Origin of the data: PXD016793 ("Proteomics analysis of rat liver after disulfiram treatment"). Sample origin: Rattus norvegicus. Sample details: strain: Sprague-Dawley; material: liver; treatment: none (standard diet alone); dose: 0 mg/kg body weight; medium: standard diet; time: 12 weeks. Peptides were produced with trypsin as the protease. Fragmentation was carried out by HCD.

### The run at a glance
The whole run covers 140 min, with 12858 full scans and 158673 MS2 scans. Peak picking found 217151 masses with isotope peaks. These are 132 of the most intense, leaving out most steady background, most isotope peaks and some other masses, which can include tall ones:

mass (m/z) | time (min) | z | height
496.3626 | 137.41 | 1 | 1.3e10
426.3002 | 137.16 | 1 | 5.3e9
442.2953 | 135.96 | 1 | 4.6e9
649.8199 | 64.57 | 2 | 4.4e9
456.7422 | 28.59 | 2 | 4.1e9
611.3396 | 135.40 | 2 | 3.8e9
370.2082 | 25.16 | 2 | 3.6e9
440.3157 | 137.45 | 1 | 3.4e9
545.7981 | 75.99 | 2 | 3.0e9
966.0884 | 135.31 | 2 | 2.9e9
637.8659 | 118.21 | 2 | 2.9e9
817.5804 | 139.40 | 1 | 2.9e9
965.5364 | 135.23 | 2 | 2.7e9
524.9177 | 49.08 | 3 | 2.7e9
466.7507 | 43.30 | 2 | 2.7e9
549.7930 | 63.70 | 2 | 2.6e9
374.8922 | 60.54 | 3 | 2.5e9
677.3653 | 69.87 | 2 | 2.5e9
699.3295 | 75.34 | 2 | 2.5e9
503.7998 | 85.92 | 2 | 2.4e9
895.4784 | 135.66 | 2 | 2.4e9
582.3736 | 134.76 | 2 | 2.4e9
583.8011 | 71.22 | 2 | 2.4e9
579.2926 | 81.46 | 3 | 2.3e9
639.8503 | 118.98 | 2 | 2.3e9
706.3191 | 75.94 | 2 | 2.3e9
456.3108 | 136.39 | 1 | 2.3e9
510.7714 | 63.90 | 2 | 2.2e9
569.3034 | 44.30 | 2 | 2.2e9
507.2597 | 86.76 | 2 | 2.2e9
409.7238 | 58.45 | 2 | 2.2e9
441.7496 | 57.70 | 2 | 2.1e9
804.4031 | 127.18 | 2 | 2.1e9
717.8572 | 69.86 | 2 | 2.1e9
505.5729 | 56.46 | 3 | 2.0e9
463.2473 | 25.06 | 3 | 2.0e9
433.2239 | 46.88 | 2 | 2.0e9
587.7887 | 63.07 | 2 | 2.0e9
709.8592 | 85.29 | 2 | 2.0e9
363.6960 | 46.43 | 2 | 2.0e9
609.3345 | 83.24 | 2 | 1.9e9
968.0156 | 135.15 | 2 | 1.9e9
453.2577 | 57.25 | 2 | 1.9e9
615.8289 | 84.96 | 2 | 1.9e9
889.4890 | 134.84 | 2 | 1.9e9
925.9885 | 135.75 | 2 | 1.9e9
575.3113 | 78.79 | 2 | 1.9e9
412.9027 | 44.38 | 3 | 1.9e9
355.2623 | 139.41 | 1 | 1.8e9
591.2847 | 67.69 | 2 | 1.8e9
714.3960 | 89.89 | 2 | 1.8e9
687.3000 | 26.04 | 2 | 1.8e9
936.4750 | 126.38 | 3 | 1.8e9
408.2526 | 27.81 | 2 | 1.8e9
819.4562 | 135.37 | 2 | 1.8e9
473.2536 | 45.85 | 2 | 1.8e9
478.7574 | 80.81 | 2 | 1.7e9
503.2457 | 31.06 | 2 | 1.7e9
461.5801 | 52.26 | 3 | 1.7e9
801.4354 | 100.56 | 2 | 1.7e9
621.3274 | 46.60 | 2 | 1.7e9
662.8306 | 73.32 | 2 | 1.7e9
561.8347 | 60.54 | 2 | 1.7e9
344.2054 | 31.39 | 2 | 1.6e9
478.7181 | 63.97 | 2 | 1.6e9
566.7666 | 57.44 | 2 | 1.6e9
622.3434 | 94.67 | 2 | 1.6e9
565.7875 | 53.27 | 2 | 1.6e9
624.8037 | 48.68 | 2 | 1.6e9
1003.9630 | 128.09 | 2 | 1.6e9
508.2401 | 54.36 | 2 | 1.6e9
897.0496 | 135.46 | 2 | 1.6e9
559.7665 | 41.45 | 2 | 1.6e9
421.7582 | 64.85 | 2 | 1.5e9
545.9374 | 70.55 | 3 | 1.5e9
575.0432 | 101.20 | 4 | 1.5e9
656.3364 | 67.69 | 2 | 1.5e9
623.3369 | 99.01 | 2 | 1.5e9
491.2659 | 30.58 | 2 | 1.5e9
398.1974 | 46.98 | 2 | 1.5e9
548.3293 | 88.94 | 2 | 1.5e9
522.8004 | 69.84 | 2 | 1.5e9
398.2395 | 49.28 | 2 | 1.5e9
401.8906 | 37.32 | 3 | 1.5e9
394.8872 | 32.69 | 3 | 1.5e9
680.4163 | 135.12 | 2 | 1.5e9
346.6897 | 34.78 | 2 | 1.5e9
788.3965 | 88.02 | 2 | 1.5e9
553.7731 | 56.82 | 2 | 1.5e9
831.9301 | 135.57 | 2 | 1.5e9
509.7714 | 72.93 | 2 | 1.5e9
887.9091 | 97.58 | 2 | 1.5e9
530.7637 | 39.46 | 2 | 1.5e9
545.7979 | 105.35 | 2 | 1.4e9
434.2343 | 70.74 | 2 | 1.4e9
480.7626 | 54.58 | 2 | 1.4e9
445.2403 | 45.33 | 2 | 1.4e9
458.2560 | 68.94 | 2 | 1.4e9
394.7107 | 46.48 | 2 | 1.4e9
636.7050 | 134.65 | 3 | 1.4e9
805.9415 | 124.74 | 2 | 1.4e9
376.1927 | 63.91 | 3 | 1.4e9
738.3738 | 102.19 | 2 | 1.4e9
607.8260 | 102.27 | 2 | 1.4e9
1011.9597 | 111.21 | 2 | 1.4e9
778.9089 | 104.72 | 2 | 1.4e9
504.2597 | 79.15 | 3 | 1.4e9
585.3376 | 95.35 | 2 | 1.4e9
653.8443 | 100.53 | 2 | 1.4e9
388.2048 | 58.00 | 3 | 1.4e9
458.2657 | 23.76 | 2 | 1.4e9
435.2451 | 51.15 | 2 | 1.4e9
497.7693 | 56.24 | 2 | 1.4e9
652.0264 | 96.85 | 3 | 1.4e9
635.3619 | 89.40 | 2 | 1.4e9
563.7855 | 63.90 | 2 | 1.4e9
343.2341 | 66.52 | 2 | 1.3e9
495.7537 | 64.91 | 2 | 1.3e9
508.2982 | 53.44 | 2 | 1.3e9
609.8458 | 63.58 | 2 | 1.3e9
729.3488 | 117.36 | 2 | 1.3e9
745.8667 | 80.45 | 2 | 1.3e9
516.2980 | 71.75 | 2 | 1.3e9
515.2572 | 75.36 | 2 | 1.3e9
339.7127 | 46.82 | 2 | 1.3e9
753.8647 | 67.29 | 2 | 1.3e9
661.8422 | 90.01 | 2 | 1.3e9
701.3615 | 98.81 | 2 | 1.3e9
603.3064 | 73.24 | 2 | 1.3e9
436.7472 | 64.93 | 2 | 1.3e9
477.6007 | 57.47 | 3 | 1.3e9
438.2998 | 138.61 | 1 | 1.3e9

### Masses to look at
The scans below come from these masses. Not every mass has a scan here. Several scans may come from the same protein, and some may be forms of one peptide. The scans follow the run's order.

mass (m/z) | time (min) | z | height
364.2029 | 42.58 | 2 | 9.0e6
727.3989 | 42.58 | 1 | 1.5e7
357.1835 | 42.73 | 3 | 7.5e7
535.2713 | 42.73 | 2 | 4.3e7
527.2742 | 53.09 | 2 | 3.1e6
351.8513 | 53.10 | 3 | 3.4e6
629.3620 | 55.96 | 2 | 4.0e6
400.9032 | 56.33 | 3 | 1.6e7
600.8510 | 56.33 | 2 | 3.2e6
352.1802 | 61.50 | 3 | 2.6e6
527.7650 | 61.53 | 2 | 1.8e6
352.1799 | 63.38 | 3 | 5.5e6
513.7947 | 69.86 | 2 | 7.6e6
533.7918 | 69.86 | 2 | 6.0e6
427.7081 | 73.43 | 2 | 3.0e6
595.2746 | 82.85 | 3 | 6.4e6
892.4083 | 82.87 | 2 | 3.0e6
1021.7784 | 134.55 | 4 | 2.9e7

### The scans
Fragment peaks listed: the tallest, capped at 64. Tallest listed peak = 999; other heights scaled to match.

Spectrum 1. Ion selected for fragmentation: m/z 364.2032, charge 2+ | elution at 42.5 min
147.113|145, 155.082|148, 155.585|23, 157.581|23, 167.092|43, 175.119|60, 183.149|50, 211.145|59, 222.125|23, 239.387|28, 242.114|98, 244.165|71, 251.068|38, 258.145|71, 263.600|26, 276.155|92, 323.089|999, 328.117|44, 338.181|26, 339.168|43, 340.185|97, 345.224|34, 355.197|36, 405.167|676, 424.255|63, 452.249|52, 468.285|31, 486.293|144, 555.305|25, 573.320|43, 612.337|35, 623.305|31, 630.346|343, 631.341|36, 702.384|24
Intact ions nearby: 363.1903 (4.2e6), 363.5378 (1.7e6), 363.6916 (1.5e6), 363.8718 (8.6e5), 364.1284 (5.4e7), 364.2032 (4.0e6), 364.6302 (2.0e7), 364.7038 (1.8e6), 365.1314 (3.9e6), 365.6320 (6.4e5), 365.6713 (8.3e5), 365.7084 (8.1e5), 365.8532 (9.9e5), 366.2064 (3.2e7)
Interpreted peaks: 147.11 (y1 +K), 276.16 (y2 +E), 486.29 (y4 +PL), 573.32 (y5 +S), 630.35 (y6 +G), 155.08 (b2 +PG), 242.11 (b3 +S), 339.17 (b4 +P), 452.25 (b5 +L), 258.15 (y2-H2O), 468.29 (y4-H2O), 612.34 (y6-H2O), 424.26 (a5), 355.20 (parent-H2O^2), 340.19 (int. PLE)
Sequences that fit: {"PGSPLEK": "99%"}
Protein: Hydroxymethylglutaryl-CoA synthase, mitochondrial (Hmgcs2, P22791)

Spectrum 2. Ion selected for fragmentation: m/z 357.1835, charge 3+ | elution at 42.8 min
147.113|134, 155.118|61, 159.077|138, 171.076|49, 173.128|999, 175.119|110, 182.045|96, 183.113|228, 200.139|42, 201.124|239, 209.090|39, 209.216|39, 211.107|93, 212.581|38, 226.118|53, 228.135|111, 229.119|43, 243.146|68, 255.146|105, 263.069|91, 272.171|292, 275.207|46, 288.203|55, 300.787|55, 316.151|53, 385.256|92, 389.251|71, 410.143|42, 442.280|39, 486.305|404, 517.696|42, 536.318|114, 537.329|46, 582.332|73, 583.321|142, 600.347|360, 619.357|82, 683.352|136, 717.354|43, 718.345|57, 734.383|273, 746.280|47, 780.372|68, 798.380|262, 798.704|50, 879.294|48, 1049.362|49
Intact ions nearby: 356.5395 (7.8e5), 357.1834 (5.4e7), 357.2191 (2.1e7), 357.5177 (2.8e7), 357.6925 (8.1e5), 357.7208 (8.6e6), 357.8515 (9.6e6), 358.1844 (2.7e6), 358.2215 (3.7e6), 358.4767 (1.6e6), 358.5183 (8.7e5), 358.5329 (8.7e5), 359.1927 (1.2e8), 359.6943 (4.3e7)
Interpreted peaks: 147.11 (y1 +K), 275.21 (y2 +K), 389.25 (y3 +N), 536.32 (y4 +F), 683.35 (y5 +M(ox)), 798.38 (y6 +D), 159.08 (b2 +AS), 619.36 (y5-CH4SO), 734.38 (y6-CH4SO), 780.37 (y6-H2O)
Sequences that fit: {"ASLDM(ox)FNKK": "99%"}
Protein: Hydroxymethylglutaryl-CoA synthase, mitochondrial (Hmgcs2, P22791)

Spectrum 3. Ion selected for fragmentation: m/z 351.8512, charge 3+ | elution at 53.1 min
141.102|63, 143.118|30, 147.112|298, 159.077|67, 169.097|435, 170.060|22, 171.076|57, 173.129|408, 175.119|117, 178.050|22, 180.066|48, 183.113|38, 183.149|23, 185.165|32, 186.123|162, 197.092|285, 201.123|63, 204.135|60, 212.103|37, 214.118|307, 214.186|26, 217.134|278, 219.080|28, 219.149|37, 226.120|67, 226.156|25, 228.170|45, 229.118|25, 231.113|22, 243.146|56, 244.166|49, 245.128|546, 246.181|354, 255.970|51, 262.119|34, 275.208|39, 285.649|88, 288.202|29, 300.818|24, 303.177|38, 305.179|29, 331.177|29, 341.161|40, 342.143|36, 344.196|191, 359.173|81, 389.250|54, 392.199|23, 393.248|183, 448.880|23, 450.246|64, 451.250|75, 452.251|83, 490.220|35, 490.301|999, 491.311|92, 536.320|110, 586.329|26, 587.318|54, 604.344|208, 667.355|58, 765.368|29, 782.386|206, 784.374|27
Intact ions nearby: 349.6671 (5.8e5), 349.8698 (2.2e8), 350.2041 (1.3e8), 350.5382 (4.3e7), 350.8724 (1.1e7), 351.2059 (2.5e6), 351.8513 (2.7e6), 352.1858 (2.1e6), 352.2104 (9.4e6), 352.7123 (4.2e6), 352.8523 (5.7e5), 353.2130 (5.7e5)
Against scan 2, this peptide measures about 16.00 Da lighter. The peaks in common include that scan's b2, y1, y2, y3 and y4. Shifted by that mass: scan 2's y5 to 667.36, y6 to 782.39.
Interpreted peaks: 147.11 (y1 +K), 275.21 (y2 +K), 389.25 (y3 +N), 536.32 (y4 +F), 667.36 (y5 +M), 782.39 (y6 +D), 159.08 (b2 +AS), 765.37 (y6-NH3), 244.17 (a3)
Sequences that fit: {"ASLDMFNKK": "90%"}
Protein: Hydroxymethylglutaryl-CoA synthase, mitochondrial (Hmgcs2, P22791)

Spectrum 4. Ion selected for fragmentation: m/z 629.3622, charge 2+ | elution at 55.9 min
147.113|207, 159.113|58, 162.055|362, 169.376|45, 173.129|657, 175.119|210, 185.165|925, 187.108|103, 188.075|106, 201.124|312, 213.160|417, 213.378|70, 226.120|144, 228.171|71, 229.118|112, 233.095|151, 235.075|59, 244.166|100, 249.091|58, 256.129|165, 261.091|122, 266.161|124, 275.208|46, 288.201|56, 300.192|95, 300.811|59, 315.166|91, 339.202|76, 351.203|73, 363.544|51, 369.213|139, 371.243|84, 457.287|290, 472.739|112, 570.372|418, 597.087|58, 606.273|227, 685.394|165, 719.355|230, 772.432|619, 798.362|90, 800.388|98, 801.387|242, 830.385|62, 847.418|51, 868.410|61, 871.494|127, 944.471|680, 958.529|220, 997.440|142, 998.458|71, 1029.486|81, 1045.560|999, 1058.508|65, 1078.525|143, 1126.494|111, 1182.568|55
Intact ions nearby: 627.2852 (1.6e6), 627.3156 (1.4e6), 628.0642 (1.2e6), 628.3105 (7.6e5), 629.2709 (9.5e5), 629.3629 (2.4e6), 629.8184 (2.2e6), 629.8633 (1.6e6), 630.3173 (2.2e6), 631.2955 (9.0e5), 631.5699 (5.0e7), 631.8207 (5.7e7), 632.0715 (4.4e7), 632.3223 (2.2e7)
Interpreted peaks: 175.12 (y1 +R), 457.29 (y3 +PK(cam)), 570.37 (y4 +L), 685.39 (y5 +D), 772.43 (y6 +S), 871.49 (y7 +V), 958.53 (y8 +S), 1045.56 (y9 +S), 213.16 (b2 +LV), 300.19 (b3 +S), 369.21 (b4-H2O), 185.17 (a2), 159.11 (int. VS-CO), 187.11 (int. VS), 201.12 (int. DL-CO), 229.12 (int. DL)
Sequences that fit: {"LVSSVSDLPK(cam)R": "75%"}
Protein: Hydroxymethylglutaryl-CoA synthase, mitochondrial (Hmgcs2, P22791), if the peptide is right

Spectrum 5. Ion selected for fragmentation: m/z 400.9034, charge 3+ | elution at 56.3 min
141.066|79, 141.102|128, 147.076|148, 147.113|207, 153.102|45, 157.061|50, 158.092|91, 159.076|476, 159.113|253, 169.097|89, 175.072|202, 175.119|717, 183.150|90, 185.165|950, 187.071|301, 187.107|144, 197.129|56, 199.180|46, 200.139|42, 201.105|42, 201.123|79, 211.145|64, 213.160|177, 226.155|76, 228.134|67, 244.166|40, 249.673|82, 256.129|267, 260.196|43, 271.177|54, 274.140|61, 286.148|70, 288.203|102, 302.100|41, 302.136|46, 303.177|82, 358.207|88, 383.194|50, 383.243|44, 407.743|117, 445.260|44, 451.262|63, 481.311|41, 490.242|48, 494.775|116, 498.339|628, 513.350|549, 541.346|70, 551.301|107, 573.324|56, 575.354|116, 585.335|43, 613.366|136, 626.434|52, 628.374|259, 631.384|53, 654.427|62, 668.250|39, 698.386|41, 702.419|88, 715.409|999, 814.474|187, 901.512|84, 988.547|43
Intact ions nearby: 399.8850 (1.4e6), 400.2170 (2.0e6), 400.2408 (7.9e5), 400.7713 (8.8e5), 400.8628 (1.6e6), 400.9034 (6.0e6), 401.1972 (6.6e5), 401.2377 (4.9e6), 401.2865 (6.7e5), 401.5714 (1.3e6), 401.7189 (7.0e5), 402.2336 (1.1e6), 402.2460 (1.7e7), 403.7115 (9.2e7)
Interpreted peaks: 175.12 (y1 +R), 513.35 (y4 +LPK), 628.37 (y5 +D), 715.41 (y6 +S), 358.21 (y6^2), 814.47 (y7 +V), 407.74 (y7^2), 901.51 (y8 +S), 451.26 (y8^2), 988.55 (y9 +S), 494.78 (y9^2), 213.16 (b2 +LV), 573.32 (b6), 158.09 (y1-NH3), 383.24 (y3-NH3), 698.39 (y6-NH3), 185.17 (a2), 147.08 (int. SS-CO), 157.06 (int. SS-H2O), 159.11 (int. VS-CO), 169.10 (int. VS-H2O), 175.07 (int. SS), 183.15 (int. LP-CO), 187.11 (int. VS), 211.15 (int. LP), 226.16 (int. PK), 256.13 (int. VSS-H2O), 274.14 (int. VSS), 302.14 (int. VSD)
Sequences that fit: {"LVSSVSDLPKR": "99%"}
Protein: Hydroxymethylglutaryl-CoA synthase, mitochondrial (Hmgcs2, P22791)

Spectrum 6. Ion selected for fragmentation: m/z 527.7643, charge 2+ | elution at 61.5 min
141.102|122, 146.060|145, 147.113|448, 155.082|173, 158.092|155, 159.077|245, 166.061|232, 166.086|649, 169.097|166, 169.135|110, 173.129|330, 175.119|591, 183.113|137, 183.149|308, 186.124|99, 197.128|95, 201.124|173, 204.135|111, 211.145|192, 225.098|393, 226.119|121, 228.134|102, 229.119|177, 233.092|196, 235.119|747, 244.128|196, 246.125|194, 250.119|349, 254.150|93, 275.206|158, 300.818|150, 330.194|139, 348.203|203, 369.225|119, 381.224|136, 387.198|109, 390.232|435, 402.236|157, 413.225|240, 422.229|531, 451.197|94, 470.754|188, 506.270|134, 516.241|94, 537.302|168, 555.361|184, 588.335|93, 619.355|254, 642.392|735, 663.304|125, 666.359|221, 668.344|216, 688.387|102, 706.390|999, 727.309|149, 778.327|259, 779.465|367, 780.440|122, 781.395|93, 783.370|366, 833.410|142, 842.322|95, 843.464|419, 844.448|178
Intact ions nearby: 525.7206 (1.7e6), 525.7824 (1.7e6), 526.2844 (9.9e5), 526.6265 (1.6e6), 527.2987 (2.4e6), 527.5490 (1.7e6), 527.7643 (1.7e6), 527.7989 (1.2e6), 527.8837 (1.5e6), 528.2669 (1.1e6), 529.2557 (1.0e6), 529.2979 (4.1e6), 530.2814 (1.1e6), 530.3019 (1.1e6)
Relative to scan 3, the neutral mass is about 0.98 Da heavier. Recurring here: that scan's b2, y1 and y2. Moved by the same mass: scan 3's y3 to 390.23, y4 to 537.30, y5 to 668.34, y6 to 783.37.
Interpreted peaks: 147.11 (y1 +K), 275.21 (y2 +K), 390.23 (y3 +N(deam)), 537.30 (y4 +F), 668.34 (y5 +M), 783.37 (y6 +D), 159.08 (b2 +AS), 254.15 (b3-H2O)
Sequences that fit: {"ASLDMFN(deam)KK": "85%"}
Protein: Hydroxymethylglutaryl-CoA synthase, mitochondrial (Hmgcs2, P22791)

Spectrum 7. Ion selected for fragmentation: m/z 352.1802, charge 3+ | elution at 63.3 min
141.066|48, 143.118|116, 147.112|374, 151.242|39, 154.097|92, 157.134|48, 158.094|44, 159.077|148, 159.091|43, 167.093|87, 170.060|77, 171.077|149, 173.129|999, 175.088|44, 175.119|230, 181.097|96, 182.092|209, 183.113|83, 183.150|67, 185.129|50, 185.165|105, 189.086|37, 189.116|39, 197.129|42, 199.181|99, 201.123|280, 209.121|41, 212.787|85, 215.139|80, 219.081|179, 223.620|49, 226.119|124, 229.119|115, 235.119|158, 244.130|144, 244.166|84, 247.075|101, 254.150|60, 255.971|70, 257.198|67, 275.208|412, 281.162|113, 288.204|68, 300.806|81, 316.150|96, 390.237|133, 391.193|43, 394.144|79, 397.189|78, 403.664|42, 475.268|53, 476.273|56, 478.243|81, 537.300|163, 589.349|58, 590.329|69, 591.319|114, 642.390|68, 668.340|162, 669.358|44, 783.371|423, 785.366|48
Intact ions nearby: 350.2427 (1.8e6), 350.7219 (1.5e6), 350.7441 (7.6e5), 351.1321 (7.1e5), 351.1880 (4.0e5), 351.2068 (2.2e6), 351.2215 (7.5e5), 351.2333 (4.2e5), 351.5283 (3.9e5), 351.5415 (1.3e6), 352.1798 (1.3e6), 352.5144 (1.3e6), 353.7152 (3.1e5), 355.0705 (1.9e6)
The same neutral mass as scan 6, in a different charge state, but 2 min later. Recurring here: scan 6's b2, y1, y2, y3, y4, y5 and y6.
Interpreted peaks: 147.11 (y1 +K), 275.21 (y2 +K), 390.24 (y3 +N(deam)), 537.30 (y4 +F), 668.34 (y5 +M), 783.37 (y6 +D), 159.08 (b2 +AS), 257.20 (y2-H2O), 141.07 (b2-H2O), 254.15 (b3-H2O), 244.17 (a3), 316.15 (int. SLD), 394.14 (int. DMF)
Sequences that fit: {"ASLDMFN(deam)KK": "99%"}
Protein: Hydroxymethylglutaryl-CoA synthase, mitochondrial (Hmgcs2, P22791)

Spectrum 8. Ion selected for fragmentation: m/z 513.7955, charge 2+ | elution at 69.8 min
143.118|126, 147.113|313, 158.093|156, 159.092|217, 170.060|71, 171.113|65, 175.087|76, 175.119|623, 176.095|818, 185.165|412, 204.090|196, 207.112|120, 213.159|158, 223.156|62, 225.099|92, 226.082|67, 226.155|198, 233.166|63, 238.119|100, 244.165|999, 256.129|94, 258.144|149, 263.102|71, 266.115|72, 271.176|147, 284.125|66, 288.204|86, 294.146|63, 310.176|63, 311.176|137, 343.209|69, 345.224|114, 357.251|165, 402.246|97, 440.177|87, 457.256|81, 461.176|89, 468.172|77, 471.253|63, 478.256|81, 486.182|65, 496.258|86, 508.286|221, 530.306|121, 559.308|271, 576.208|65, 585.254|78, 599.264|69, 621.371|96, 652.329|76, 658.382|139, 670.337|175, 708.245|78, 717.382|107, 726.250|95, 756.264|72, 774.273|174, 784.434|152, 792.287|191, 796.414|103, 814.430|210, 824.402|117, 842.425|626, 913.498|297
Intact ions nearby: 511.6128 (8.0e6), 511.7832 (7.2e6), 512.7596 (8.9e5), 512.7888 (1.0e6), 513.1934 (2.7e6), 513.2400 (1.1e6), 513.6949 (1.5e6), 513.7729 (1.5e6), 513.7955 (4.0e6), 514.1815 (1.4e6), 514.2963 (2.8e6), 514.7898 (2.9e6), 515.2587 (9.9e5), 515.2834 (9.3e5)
Interpreted peaks: 147.11 (y1 +K), 244.17 (y2 +P), 357.25 (y3 +L), 559.31 (y5 +SD), 658.38 (y6 +V), 814.43 (y8 +S(-h2o)S), 913.50 (y9 +V), 457.26 (y9^2), 213.16 (b2 +LV), 670.34 (b7), 226.16 (y2-H2O), 796.41 (y8-H2O), 652.33 (b7-H2O), 185.17 (a2), 238.12 (int. VS(-h2o)S-H2O), 256.13 (int. VS(-h2o)S)
Sequences that fit: {"LVS(-h2o)SVSDLPK": "45%", "LVSS(-h2o)VSDLPK": "45%"}
Protein: Hydroxymethylglutaryl-CoA synthase, mitochondrial (Hmgcs2, P22791)

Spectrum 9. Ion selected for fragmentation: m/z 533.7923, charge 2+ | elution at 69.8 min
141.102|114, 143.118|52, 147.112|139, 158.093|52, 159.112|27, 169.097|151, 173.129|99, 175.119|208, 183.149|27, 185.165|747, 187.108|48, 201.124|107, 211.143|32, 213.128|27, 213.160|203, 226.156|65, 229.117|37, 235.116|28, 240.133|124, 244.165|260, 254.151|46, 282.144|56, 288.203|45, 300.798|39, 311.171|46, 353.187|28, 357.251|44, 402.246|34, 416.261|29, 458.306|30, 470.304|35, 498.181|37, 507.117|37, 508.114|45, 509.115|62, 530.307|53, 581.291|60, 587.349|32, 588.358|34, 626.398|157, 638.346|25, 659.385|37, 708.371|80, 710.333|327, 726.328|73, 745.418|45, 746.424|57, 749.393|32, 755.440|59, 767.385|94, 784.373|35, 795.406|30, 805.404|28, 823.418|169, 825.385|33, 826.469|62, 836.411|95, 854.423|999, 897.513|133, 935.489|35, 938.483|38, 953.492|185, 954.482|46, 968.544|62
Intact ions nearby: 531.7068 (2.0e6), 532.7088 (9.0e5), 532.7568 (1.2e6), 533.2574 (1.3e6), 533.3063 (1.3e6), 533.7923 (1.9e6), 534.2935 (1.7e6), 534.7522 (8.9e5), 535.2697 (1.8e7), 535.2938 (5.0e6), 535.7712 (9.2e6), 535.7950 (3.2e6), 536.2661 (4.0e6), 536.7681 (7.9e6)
Against scan 5, the neutral mass is about 134.12 Da lighter. Recurring here: that scan's b2. Moved by the same mass: that scan's y6 to 581.29 (y5 here), y8 to 767.39 (y7 here), y9 to 854.42 (y8 here).
Interpreted peaks: 147.11 (y1 +K), 244.17 (y2 +P), 357.25 (y3 +L), 581.29 (y5 +SD(na)), 767.39 (y7 +SV), 854.42 (y8 +S), 953.49 (y9 +V), 213.16 (b2 +LV), 710.33 (b7), 823.42 (b8 +L), 226.16 (y2-H2O), 282.14 (y5-H2O^2), 836.41 (y8-H2O), 935.49 (y9-H2O), 805.40 (b8-H2O), 185.17 (a2), 159.11 (int. VS-CO), 169.10 (int. VS-H2O), 183.15 (int. LP-CO), 187.11 (int. VS), 211.14 (int. LP)
Sequences that fit: {"LVSSVSDLPK plus a sodium ion in place of a proton (+21.982 Da), site not determined": "90%"}
Protein: Hydroxymethylglutaryl-CoA synthase, mitochondrial (Hmgcs2, P22791)

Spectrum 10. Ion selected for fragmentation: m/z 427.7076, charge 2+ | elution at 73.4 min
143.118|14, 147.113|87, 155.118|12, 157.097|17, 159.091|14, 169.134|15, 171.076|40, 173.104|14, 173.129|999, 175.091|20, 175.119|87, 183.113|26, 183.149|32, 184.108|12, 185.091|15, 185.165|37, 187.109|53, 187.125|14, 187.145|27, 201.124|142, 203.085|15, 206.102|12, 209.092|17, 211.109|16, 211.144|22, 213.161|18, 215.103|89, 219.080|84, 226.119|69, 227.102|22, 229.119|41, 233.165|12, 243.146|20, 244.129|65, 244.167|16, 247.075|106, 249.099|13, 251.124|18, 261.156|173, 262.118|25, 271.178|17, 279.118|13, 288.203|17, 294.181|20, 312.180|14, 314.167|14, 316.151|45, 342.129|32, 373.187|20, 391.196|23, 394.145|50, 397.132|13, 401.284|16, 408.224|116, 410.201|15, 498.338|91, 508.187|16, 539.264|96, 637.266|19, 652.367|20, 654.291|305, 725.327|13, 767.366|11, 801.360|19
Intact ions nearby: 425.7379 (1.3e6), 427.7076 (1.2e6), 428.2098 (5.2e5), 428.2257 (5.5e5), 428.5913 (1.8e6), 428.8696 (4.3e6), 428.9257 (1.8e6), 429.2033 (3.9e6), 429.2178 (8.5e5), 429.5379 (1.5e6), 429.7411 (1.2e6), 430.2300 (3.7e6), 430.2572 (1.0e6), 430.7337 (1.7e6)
Interpreted peaks: 147.11 (y1 +K), 261.16 (y2 +N), 408.22 (y3 +F), 539.26 (y4 +M), 654.29 (y5 +D), 201.12 (b2 +SL), 316.15 (b3 +D), 243.15 (y2-H2O), 244.13 (y2-NH3), 391.20 (y3-NH3), 637.27 (y5-NH3), 183.11 (b2-H2O), 173.13 (a2), 219.08 (int. DM-CO), 229.12 (int. LD), 247.08 (int. DM), 262.12 (int. FN), 279.12 (int. MF), 394.15 (int. DMF), 508.19 (int. DMFN)
Sequences that fit: {"SLDMFNK": "99%"}
Protein: Hydroxymethylglutaryl-CoA synthase, mitochondrial (Hmgcs2, P22791)

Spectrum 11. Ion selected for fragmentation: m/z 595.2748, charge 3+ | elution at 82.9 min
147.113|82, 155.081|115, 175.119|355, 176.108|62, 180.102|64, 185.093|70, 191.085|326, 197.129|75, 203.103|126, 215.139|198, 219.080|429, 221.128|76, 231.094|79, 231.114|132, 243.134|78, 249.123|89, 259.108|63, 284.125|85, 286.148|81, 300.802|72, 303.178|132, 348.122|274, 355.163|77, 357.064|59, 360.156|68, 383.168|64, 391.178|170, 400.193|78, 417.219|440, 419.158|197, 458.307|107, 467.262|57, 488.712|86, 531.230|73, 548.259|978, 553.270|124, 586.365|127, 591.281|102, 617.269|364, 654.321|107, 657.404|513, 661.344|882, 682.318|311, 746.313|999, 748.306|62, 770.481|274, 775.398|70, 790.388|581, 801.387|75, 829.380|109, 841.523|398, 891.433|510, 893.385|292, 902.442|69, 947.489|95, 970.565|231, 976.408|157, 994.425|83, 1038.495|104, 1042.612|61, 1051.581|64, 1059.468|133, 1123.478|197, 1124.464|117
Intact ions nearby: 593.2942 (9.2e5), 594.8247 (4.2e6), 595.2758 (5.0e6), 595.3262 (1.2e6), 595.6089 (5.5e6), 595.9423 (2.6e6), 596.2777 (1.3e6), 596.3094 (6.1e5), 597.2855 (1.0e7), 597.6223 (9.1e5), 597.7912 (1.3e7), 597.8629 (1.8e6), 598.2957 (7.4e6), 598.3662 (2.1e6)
Interpreted peaks: 175.12 (y1 +R), 303.18 (y2 +Q), 417.22 (y3 +N), 548.26 (y4 +M), 661.34 (y5 +I), 790.39 (y6 +E), 891.43 (y7 +T), 1038.50 (y8 +F), 391.18 (b3 +RM(ox)S), 617.27 (b5 +PE), 746.31 (b6 +E), 893.39 (b7 +F), 994.43 (b8 +T), 1123.48 (b9 +E), 286.15 (y2-NH3), 400.19 (y3-NH3), 531.23 (y4-NH3), 553.27 (b5-CH4SO), 682.32 (b6-CH4SO), 829.38 (b7-CH4SO), 976.41 (b8-H2O), 488.71 (b8-H2O^2), 1059.47 (b9-CH4SO), 185.09 (int. SP), 215.14 (int. EI-CO), 221.13 (int. FT-CO), 231.11 (int. FT-H2O), 243.13 (int. EI), 249.12 (int. FT)
Sequences that fit: {"RM(ox)SPEEFTEIMNQR": "99%"}
Protein: Hydroxymethylglutaryl-CoA synthase, mitochondrial (Hmgcs2, P22791)
Looks chimeric with: M(ox)AEAIAQGLIR [z=2] - 219.08 (b2), 348.12 (b3), 419.16 (b4), 458.31 (y4), 586.37 (y5), 657.40 (y6), 841.52 (y8), 970.57 (y9)

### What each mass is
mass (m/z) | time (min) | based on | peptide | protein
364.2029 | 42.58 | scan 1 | PGSPLEK | Hmgcs2
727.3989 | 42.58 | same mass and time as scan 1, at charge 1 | PGSPLEK | Hmgcs2
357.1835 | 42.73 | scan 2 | ASLDM(ox)FNKK | Hmgcs2
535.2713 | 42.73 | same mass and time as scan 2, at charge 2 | ASLDM(ox)FNKK | Hmgcs2
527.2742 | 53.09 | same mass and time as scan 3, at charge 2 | ASLDMFNKK | Hmgcs2
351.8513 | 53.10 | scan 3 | ASLDMFNKK | Hmgcs2
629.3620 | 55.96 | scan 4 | LVSSVSDLPK(cam)R (uncertain) | Hmgcs2, if the peptide is right
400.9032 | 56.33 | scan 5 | LVSSVSDLPKR | Hmgcs2
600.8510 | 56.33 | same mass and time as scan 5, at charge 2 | LVSSVSDLPKR | Hmgcs2
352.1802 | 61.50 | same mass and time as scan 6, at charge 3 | ASLDMFN(deam)KK | Hmgcs2
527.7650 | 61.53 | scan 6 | ASLDMFN(deam)KK | Hmgcs2
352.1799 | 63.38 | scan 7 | ASLDMFN(deam)KK | Hmgcs2
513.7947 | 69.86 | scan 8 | LVS(-h2o)SVSDLPK (site uncertain) | Hmgcs2
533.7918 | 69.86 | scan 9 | LVSSVSDLPK with a sodium ion in place of a proton (+21.982 Da); the site is not settled | Hmgcs2
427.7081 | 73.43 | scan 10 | SLDMFNK | Hmgcs2
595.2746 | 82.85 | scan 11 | RM(ox)SPEEFTEIMNQR | Hmgcs2
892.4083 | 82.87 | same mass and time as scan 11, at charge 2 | RM(ox)SPEEFTEIMNQR | Hmgcs2
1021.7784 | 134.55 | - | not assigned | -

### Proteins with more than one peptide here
- Scans 1, 2, 3, 5, 6, 7, 8, 9, 10 and 11: 6 peptides of Hydroxymethylglutaryl-CoA synthase, mitochondrial (Hmgcs2, P22791). These scans cover residues 359-367, 431-448 and 454-467 of its 508 residues. Scan 4 may belong here too.